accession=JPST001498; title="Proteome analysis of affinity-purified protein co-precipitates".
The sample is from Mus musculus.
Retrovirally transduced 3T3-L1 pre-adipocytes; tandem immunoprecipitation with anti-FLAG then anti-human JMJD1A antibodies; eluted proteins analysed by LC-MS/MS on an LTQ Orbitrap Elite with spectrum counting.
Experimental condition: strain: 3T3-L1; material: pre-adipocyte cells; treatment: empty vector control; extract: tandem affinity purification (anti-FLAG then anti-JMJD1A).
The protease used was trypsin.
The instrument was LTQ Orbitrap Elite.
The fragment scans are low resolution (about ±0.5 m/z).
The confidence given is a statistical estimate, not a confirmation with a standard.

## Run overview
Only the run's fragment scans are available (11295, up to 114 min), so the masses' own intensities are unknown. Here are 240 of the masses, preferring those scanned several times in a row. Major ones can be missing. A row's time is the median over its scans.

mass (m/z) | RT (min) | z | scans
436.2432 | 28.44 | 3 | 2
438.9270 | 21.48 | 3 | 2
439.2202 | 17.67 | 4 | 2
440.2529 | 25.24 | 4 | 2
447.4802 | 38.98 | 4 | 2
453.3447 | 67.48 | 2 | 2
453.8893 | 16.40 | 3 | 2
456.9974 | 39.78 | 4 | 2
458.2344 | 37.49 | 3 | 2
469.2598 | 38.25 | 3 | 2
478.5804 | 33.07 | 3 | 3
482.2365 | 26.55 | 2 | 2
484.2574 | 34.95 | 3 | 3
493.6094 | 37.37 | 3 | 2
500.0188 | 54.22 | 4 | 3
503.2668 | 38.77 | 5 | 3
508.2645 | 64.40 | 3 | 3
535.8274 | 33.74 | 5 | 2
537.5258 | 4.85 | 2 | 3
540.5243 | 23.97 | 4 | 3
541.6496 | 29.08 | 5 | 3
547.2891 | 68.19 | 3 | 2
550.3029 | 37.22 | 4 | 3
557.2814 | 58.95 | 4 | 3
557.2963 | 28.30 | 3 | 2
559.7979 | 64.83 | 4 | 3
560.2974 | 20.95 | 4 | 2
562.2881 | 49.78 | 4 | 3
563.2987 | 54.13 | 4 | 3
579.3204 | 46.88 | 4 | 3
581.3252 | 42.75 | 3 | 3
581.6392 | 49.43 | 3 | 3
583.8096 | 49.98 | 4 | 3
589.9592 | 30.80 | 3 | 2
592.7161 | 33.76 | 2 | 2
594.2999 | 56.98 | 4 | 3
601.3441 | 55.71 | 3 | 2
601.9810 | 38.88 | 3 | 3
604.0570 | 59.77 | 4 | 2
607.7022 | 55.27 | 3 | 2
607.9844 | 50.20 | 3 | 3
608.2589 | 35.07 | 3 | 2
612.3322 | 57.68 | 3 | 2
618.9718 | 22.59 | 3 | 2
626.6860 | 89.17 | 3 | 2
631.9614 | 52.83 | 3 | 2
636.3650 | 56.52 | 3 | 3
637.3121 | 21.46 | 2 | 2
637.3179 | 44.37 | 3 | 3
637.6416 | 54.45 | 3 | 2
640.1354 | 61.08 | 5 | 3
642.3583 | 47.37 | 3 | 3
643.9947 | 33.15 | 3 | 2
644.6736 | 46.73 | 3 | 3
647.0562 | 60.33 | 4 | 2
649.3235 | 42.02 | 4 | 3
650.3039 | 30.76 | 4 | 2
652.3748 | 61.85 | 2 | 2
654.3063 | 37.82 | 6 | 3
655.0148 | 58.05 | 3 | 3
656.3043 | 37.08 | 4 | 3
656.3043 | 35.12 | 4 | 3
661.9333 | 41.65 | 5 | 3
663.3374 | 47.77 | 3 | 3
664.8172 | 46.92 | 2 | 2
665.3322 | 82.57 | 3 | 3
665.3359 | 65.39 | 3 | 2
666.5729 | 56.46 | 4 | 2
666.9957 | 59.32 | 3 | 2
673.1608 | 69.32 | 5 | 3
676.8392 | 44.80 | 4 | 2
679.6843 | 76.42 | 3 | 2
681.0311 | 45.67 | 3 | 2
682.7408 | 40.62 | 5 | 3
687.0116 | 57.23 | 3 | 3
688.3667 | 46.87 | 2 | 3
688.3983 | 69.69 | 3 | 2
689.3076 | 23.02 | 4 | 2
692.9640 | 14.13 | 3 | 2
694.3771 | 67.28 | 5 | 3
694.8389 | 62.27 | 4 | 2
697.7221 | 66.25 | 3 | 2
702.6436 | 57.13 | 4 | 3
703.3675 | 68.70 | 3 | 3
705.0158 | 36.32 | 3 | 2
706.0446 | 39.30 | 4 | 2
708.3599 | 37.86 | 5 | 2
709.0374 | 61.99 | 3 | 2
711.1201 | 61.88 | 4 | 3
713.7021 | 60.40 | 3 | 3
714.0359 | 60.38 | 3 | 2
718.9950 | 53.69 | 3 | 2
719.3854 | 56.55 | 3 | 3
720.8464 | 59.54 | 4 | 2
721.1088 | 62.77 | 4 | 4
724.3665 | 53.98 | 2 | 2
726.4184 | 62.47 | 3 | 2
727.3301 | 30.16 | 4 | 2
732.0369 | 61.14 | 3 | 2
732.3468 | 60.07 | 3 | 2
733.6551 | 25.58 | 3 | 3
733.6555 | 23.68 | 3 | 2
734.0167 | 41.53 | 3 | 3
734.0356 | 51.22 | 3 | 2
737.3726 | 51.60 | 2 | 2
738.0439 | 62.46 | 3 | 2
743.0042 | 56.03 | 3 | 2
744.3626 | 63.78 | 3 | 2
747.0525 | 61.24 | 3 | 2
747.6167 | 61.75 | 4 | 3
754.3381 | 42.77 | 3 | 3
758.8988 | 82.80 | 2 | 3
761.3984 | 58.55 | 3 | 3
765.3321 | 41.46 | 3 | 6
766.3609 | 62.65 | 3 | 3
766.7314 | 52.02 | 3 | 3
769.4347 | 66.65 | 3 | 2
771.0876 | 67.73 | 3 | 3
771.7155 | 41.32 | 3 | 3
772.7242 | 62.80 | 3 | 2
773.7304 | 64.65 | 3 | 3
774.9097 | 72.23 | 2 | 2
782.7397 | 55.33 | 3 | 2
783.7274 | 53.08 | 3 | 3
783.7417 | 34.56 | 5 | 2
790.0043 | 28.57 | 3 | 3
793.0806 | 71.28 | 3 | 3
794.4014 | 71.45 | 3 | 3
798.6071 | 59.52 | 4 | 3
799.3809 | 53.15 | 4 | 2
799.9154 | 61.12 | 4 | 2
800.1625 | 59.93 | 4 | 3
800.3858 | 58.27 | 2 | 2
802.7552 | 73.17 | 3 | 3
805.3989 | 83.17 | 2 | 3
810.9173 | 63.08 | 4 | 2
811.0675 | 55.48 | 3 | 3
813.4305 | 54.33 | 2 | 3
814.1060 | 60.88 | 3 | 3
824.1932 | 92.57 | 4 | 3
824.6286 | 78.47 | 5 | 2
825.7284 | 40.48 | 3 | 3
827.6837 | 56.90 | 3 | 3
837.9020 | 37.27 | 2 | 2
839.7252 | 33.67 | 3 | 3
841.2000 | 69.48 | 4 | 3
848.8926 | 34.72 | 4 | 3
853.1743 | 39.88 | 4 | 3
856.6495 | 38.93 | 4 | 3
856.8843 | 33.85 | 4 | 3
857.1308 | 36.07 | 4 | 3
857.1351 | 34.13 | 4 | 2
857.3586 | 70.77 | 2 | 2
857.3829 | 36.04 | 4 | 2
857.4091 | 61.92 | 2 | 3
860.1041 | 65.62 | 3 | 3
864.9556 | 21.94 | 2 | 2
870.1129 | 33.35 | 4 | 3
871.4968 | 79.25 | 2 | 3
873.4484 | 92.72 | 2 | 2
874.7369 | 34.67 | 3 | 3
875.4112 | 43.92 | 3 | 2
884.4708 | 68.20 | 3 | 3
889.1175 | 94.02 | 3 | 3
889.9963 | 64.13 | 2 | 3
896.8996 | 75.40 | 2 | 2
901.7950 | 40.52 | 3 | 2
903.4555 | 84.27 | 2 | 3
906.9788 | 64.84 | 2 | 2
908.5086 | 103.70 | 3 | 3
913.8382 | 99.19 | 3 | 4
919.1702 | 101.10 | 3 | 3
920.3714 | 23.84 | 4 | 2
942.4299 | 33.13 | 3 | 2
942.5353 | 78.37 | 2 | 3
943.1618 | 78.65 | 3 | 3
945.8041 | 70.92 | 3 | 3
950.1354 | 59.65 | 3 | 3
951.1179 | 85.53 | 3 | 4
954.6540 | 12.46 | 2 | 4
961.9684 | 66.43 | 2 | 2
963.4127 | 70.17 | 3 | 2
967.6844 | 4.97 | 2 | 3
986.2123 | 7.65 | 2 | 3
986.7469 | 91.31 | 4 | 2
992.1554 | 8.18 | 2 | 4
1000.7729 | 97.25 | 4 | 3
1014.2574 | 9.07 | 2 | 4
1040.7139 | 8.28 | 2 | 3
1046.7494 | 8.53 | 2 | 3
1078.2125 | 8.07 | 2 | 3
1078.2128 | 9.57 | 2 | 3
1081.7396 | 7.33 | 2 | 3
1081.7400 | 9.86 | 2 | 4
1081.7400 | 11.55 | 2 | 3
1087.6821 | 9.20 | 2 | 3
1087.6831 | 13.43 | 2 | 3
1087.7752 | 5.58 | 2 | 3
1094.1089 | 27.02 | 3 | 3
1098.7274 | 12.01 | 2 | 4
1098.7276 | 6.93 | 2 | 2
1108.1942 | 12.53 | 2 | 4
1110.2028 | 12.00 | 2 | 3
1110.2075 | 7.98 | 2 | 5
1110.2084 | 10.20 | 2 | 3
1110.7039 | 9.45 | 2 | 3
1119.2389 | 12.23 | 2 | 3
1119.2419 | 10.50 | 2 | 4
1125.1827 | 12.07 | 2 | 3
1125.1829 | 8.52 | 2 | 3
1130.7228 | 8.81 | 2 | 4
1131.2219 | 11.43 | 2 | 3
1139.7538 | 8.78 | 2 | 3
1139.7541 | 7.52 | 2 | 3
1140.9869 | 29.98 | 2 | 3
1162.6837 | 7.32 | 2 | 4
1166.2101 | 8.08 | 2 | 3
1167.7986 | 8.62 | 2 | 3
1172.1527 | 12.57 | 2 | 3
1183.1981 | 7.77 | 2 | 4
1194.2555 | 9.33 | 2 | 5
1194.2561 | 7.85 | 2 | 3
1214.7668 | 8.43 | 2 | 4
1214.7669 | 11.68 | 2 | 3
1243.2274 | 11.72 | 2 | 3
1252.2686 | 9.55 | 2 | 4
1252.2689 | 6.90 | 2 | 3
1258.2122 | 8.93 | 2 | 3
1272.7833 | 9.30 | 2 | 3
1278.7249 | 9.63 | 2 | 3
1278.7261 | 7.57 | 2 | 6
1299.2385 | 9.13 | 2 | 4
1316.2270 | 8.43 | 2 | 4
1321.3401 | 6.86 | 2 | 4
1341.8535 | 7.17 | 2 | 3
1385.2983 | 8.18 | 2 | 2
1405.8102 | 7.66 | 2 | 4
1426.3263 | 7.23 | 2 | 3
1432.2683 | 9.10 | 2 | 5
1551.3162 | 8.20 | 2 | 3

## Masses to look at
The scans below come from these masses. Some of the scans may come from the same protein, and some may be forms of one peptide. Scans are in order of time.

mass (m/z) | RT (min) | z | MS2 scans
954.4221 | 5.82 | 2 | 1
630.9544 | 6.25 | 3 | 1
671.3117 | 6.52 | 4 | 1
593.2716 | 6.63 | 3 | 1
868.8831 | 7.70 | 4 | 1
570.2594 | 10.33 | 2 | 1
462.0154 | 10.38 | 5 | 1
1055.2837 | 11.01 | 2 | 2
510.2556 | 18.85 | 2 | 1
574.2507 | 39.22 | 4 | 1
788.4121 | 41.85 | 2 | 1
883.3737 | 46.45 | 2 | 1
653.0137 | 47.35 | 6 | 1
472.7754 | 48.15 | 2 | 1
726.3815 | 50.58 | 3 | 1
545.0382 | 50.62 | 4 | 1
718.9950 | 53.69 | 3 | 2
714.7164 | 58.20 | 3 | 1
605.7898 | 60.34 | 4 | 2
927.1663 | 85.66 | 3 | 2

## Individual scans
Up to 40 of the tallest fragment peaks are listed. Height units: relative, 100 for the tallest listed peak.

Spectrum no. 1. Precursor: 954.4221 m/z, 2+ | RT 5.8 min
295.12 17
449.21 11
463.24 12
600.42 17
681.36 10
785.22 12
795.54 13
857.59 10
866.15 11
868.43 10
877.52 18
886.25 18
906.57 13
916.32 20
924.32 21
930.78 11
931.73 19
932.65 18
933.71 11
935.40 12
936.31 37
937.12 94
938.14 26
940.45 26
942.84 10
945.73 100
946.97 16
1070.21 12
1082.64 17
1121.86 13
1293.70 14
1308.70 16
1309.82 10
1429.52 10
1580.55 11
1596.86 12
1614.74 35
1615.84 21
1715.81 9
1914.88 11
Fragment annotation: 463.24 = y5+, 600.42 = y6+, 785.22 = y8+, 1614.74 = y17+, 886.25 = y18++, 1308.70 = b13+, 795.54 = b16++, 1596.86 = y17-H2O+, 681.36 = b7-H2O+, 1715.81 = b18-H2O+, 945.73 = prec-H2O++, 1309.82 = b13+ iso1, 1615.84 = y17+ iso1
Best match: HRSSSGSSSSYGQHGSGSR
How sure: high, 90%
From: Hornerin (HRNR, Q86YZ3, Homo sapiens), a common contaminant

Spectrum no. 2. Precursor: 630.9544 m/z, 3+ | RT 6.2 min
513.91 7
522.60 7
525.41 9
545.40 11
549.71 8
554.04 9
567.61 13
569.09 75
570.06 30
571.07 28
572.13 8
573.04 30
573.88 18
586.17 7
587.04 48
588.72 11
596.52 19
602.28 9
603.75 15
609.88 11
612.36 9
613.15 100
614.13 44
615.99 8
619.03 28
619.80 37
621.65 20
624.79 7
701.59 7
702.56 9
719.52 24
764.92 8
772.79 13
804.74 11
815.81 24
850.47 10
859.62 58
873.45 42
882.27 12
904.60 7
Fragment annotation: 545.40 = y5+, 719.52 = y7+, 904.60 = y9+, 815.81 = y17++, 602.28 = y19+++, 522.60 = b12++, 587.04 = b13++, 702.56 = b16++, 804.74 = b18++, 513.91 = b12-H2O++
Best match: SSSSGRHGSGSGQSSGFGHK
How sure: high, 90%
From: Hornerin (HRNR, Q86YZ3, Homo sapiens), a common contaminant

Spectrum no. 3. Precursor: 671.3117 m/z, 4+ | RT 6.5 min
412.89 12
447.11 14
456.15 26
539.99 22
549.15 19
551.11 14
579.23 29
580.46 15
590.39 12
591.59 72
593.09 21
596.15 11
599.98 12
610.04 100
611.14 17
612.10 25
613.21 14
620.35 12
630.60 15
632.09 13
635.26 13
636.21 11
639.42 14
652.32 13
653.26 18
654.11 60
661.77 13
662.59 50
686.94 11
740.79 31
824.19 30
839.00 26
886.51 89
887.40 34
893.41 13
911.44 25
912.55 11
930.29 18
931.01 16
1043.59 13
Fragment annotation: 579.23 = y5+, 740.79 = y15++, 886.51 = y18++, 591.59 = y18+++, 930.29 = y19++, 639.42 = b7+, 412.89 = b9++, 911.44 = b10+, 456.15 = b10++, 893.41 = b10-H2O+, 1043.59 = b23-H2O++, 630.60 = b14++ or b21+++, 824.19 = b9+ or y26+++, 912.55 = b10+ iso1
Best match: GRHGSGSGQSPGHGQRGSGSGQSPSYGR
How sure: high, 90%
From: Hornerin (HRNR, Q86YZ3, Homo sapiens), a common contaminant

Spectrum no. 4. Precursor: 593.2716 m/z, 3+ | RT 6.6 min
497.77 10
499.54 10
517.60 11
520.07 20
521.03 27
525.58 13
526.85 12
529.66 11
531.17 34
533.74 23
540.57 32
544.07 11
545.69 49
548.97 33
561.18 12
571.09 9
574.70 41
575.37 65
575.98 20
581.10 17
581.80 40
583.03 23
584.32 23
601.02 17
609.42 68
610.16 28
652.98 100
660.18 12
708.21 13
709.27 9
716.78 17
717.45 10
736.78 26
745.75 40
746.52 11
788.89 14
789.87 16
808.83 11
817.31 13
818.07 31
Fragment annotation: 520.07 = y6+, 517.60 = y10++, 609.42 = y12++, 652.98 = y13++, 716.78 = y14++, 745.75 = y15++, 788.89 = y16++, 817.31 = y17++, 561.18 = b7+ or b12++
Best match: GSGSGQSPSYGRHGSGSGR
How sure: high, 90%
From: Hornerin (HRNR, Q86YZ3, Homo sapiens), a common contaminant

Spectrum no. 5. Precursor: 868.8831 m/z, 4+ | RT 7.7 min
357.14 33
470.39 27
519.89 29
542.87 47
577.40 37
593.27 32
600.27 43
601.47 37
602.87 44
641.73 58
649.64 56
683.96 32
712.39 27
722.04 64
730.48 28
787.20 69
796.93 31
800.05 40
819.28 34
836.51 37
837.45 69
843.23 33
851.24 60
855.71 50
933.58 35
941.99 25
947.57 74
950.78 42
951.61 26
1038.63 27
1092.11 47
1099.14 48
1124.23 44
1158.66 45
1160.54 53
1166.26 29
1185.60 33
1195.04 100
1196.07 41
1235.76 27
Fragment annotation: 600.27 = y6+, 950.78 = y19++, 1166.26 = y24++, 796.93 = y25+++, 819.28 = b8+, 947.57 = b9+, 542.87 = b10++, 730.48 = b15++
Best match: SGQSSRSEQHGSSSGLSSSYGQHGSGSHQSSGHGR selected as M+1
How sure: high, 85%
Runners-up: none of these - very low, 15%
From: Hornerin (HRNR, Q86YZ3, Homo sapiens), a common contaminant

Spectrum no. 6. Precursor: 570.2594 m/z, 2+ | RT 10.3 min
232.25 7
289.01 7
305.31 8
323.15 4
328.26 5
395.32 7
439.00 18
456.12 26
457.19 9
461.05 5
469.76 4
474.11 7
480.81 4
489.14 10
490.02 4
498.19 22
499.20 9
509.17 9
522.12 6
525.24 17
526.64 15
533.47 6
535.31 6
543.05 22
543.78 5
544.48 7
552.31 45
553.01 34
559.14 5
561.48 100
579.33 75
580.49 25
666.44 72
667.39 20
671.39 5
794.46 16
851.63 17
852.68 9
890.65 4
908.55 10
Fragment annotation: 232.25 = y2+, 395.32 = y3+, 579.33 = y5+, 666.44 = y6+, 794.46 = y7+, 851.63 = y8+, 469.76 = y9++, 498.19 = y10++, 474.11 = b6+, 908.55 = b10+, 328.26 = b5-H2O+, 456.12 = b6-H2O+, 544.48 = b7-NH3+, 890.65 = b10-H2O+, 561.48 = prec-H2O++, 457.19 = b6-H2O+ iso1, 580.49 = y5+ iso1, 667.39 = y6+ iso1, 852.68 = y8+ iso1
Best match: GSGSGQSPSYGR
How sure: very high, 99%
From: Hornerin (HRNR, Q86YZ3, Homo sapiens), a common contaminant

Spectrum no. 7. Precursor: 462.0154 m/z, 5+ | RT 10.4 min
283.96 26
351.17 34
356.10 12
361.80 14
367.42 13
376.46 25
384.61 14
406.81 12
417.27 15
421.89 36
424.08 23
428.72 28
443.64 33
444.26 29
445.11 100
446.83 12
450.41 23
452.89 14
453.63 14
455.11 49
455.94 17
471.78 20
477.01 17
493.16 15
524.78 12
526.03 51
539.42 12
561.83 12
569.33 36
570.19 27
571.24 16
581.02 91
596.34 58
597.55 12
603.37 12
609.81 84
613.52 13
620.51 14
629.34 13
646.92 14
Fragment annotation: 539.42 = y5+, 596.34 = y6+, 569.33 = y11++, 581.02 = y17+++, 609.81 = y18+++, 351.17 = b3+
Best match: GRHESGSRQSSSYGPHGYGSGR
How sure: very high, 99%
From: Hornerin (HRNR, Q86YZ3, Homo sapiens), a common contaminant

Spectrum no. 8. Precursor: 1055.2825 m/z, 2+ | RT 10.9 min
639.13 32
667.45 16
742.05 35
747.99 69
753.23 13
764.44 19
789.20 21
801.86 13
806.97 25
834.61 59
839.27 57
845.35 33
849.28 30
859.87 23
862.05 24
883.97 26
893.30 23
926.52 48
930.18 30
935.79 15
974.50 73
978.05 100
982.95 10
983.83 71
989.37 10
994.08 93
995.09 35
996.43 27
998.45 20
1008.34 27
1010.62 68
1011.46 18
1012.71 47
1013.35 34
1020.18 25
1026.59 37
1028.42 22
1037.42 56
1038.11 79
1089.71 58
Fragment annotation: no assignments
Best match: unidentified

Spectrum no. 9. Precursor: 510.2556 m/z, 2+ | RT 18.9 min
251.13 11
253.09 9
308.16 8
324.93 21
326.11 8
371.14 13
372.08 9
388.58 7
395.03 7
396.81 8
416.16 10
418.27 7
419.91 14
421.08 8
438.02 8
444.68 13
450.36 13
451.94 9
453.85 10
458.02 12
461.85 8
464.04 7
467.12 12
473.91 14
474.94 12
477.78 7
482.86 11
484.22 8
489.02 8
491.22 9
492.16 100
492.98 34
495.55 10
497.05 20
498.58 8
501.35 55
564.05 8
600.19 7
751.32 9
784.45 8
Fragment annotation: no assignments
Best match: no peptide assigned

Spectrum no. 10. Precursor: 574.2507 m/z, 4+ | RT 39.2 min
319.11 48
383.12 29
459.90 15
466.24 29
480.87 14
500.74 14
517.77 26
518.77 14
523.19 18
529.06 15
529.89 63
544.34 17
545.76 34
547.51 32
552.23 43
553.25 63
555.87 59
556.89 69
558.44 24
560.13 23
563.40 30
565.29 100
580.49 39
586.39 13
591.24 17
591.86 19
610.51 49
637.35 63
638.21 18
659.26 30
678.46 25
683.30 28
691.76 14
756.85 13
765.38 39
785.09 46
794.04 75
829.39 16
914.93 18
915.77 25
Fragment annotation: 319.11 = y3+, 466.24 = y4+, 523.19 = y5+, 580.49 = y6+, 637.35 = y7+, 765.38 = y9+, 591.24 = b14++, 691.76 = b17++, 794.04 = b19++, 829.39 = b20++, 914.93 = b23++, 659.26 = b8-NH3+, 638.21 = y7+ iso1
Best match: SGGGGGRFSSC[+57.0215]GGGGGSFGAGGGFGSR
How sure: high, 90%
From: Keratin, type II cytoskeletal 1 (KRT1, P04264, Homo sapiens) (or a close relative), a common contaminant

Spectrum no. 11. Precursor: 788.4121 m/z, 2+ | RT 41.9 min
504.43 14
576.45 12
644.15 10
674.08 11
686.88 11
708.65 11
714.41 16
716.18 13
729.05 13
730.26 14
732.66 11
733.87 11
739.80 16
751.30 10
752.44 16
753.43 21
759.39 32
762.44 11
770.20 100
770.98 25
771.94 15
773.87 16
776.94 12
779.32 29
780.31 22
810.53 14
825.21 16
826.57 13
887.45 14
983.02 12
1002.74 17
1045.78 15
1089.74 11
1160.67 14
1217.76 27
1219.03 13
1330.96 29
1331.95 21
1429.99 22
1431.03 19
Fragment annotation: 504.43 = b5+, 1002.74 = b10+, 1089.74 = b11+, 1160.67 = b12+, 1217.76 = b13+, 1330.96 = b14+, 1429.99 = b15+, 1331.95 = b14+ iso1, 1431.03 = b15+ iso1
Best match: [-17.0265]-QYSAAVGRGESAGIVK
How sure: very high, 99%
From: Inter alpha-trypsin inhibitor, heavy chain 4 (Itih4, A6X935)

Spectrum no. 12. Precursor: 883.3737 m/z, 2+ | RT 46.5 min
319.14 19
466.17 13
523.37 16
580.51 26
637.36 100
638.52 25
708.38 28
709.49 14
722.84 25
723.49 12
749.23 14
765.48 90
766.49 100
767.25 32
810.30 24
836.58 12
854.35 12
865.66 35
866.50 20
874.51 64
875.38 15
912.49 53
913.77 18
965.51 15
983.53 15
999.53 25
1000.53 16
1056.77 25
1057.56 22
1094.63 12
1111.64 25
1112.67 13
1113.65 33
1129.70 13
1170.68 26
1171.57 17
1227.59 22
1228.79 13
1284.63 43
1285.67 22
Against scan 10, the neutral mass is about 528.24 Da lighter. Recurring here: scan 10's y3+, y4+, y5+, y6+, y7+ and y9+.
Fragment annotation: 319.14 = y3+, 466.17 = y4+, 523.37 = y5+, 580.51 = y6+, 637.36 = y7+, 708.38 = y8+, 765.48 = y9+, 912.49 = y10+, 999.53 = y11+, 1056.77 = y12+, 1113.65 = y13+, 1170.68 = y14+, 1227.59 = y15+, 1284.63 = y16+, 722.84 = y17++, 766.49 = y18++, 854.35 = b10+, 1129.70 = b13+, 749.23 = b9-H2O+, 983.53 = b11-H2O+, 874.51 = prec-H2O++, 638.52 = y7+ iso1, 709.49 = y8+ iso1, 1000.53 = y11+ iso1, 1171.57 = y14+ iso1, 1285.67 = y16+ iso1
Best match: FSSC[+57.0215]GGGGGSFGAGGGFGSR
How sure: very high, 99%
From: Keratin, type II cytoskeletal 1 (KRT1, P04264, Homo sapiens) (or a close relative), a common contaminant

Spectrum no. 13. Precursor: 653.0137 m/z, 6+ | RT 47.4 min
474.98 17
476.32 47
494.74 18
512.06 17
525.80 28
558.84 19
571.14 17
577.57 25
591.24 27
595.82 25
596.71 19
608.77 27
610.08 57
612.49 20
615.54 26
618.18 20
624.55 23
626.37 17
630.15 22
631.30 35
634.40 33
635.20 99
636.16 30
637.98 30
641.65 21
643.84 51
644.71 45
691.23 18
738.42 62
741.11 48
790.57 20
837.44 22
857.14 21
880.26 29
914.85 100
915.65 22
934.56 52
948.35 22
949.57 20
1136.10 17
Fragment annotation: no assignments
Best match: none found

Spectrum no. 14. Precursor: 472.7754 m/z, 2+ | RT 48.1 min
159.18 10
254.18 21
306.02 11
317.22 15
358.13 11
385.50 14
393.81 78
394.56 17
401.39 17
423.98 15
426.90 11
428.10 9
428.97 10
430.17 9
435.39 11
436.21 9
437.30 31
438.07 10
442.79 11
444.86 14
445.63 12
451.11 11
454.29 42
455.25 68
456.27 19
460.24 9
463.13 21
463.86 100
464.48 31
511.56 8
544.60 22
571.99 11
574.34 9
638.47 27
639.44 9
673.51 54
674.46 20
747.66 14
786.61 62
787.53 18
Fragment annotation: no assignments
Best match: not identified

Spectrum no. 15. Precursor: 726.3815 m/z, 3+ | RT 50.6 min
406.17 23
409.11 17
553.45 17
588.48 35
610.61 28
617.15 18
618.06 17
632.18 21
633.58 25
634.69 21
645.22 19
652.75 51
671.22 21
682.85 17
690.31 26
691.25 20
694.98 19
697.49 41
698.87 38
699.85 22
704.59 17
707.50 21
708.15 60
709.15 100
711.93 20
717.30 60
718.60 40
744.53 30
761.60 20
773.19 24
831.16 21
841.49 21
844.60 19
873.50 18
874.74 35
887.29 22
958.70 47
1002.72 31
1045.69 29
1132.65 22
Fragment annotation: 406.17 = y4+, 633.58 = y6+, 761.60 = y7+, 874.74 = y8+, 1002.72 = y10+, 717.30 = y14++, 1045.69 = y20++, 697.49 = y20+++, 744.53 = b7+, 873.50 = b8+, 588.48 = b11++, 617.15 = b12++, 652.75 = b13++, 709.15 = b14++, 773.19 = b15++
Best match: SKKDATLEAC[+57.0215]AGALQNLTASK
How sure: high, 90%
From: Plakophilin-1 (Pkp1, P97350)

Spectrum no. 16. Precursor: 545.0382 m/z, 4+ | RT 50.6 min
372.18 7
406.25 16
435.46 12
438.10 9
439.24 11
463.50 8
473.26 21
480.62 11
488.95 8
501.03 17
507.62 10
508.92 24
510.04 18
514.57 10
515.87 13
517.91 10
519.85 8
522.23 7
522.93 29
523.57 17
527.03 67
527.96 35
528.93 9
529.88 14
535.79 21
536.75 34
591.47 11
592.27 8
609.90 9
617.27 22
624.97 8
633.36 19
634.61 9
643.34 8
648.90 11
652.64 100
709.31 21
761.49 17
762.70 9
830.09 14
Same neutral mass as scan 15, at another charge and at about the same time. Shared peaks include scan 15's y4+, y6+ and y7+.
Fragment annotation: 406.25 = y4+, 633.36 = y6+, 761.49 = y7+, 830.09 = b16++, 617.27 = y12++ or b12++, 652.64 = b13++ or y13++
Best match: SKKDATLEAC[+57.0215]AGALQNLTASK
How sure: high, 90%
From: Plakophilin-1 (Pkp1, P97350)

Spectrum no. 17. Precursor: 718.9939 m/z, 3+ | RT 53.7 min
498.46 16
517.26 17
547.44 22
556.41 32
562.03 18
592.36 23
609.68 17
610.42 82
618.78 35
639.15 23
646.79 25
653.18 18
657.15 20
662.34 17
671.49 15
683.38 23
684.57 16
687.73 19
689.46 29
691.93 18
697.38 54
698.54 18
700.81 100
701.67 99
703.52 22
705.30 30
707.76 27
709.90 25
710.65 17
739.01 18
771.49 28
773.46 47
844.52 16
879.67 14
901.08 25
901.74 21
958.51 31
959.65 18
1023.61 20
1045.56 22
Fragment annotation: 610.42 = y6+, 697.38 = y7+, 844.52 = y8+, 958.51 = y10+, 1045.56 = y11+, 705.30 = y15++, 689.46 = b7+, 1023.61 = b11+, 773.46 = b17++, 592.36 = y6-H2O+, 698.54 = y7+ iso1, 959.65 = y10+ iso1
Best match: SSTRGSLGGGYSSGGFSGGSFSR
How sure: high, 90%
From: Keratin, type I cytoskeletal 10 (Krt10, P02535) (or a close relative), a common contaminant

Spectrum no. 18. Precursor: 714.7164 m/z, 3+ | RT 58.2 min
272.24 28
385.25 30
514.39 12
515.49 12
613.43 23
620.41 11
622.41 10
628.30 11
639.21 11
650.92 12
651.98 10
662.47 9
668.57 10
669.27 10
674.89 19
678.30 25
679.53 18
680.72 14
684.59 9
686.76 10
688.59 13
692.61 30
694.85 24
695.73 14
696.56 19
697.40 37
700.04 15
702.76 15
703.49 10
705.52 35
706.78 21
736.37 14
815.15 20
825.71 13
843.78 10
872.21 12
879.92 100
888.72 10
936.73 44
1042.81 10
Fragment annotation: 272.24 = y2+, 385.25 = y3+, 514.39 = y4+, 613.43 = y5+, 815.15 = b15++, 879.92 = b16++, 700.04 = y12-H2O++, 692.61 = b13-H2O++
Best match: VVNRADAVQEATFQVELPR
How sure: high, 90%
From: Inter alpha-trypsin inhibitor, heavy chain 4 (Itih4, A6X935)

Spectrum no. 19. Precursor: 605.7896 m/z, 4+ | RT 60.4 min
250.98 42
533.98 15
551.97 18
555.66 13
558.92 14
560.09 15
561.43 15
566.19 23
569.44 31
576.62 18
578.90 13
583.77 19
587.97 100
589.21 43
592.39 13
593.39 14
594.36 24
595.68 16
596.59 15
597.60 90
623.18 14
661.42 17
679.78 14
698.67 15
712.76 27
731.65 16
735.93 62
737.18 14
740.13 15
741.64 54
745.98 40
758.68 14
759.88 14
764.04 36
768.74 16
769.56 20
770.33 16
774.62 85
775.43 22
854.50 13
Fragment annotation: no assignments
Best match: no peptide assigned

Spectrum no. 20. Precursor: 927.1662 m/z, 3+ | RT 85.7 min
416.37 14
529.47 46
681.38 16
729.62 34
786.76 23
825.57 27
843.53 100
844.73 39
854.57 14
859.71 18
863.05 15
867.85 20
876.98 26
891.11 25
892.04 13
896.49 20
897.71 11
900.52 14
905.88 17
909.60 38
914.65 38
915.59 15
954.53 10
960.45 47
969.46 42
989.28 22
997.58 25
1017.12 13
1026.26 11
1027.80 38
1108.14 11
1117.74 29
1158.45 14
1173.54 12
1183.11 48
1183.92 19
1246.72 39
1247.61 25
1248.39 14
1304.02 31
Fragment annotation: 416.37 = y3+, 529.47 = y4+, 729.62 = y6+, 843.53 = y8+, 914.65 = y9+, 1027.80 = y10+, 786.76 = y15++, 876.98 = b16++, 969.46 = b18++, 997.58 = b19++, 1026.26 = b20++, 1183.11 = b23++, 1246.72 = b24++, 825.57 = y8-H2O+, 1017.12 = b20-H2O++, 915.59 = y9+ iso1
Best match: DSLSFSNTNNKGLFQVLAGGTVLQLR
How sure: high, 90%
From: Complement C1q subcomponent subunit A (C1qa, P98086)

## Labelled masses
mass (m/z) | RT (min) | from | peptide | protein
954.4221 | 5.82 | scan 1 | HRSSSGSSSSYGQHGSGSR | HRNR of Homo sapiens, a contaminant
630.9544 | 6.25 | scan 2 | SSSSGRHGSGSGQSSGFGHK | HRNR of Homo sapiens, a contaminant
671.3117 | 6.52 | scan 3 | GRHGSGSGQSPGHGQRGSGSGQSPSYGR | HRNR of Homo sapiens, a contaminant
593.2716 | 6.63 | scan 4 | GSGSGQSPSYGRHGSGSGR | HRNR of Homo sapiens, a contaminant
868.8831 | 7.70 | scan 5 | SGQSSRSEQHGSSSGLSSSYGQHGSGSHQSSGHGR selected as M+1 | HRNR of Homo sapiens, a contaminant
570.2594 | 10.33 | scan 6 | GSGSGQSPSYGR | HRNR of Homo sapiens, a contaminant
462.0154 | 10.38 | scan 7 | GRHESGSRQSSSYGPHGYGSGR | HRNR of Homo sapiens, a contaminant
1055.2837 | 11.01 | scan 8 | no label | -
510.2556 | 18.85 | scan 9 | no label | -
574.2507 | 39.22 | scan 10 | SGGGGGRFSSC[+57.0215]GGGGGSFGAGGGFGSR | KRT1 of Homo sapiens (or a close relative), a contaminant
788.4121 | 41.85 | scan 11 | [-17.0265]-QYSAAVGRGESAGIVK | Itih4
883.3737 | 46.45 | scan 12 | FSSC[+57.0215]GGGGGSFGAGGGFGSR | KRT1 of Homo sapiens (or a close relative), a contaminant
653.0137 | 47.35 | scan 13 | no label | -
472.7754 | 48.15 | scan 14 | no label | -
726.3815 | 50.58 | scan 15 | SKKDATLEAC[+57.0215]AGALQNLTASK | Pkp1
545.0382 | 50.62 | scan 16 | SKKDATLEAC[+57.0215]AGALQNLTASK | Pkp1
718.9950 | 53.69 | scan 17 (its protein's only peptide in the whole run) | SSTRGSLGGGYSSGGFSGGSFSR | Krt10 (or a close relative), a contaminant (rests on one peptide)
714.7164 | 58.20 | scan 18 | VVNRADAVQEATFQVELPR | Itih4
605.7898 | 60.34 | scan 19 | no label | -
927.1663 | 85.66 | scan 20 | DSLSFSNTNNKGLFQVLAGGTVLQLR | C1qa

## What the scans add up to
- Scans 1, 2, 3, 4, 5, 6 and 7: 7 peptides of Hornerin (HRNR, Q86YZ3, Homo sapiens), a common contaminant. These scans cover residues 273-291, 546-567, 733-767 and 881-935 of its 2850 residues.
- Scans 10 and 12: 2 peptides of Keratin, type II cytoskeletal 1 (KRT1, P04264, Homo sapiens), a common contaminant. These scans cover residues 39-65 of its 644 residues.
- Scans 11 and 18: 2 peptides of Inter alpha-trypsin inhibitor, heavy chain 4 (Itih4, A6X935). These scans cover residues 57-75 and 104-119 of its 942 residues.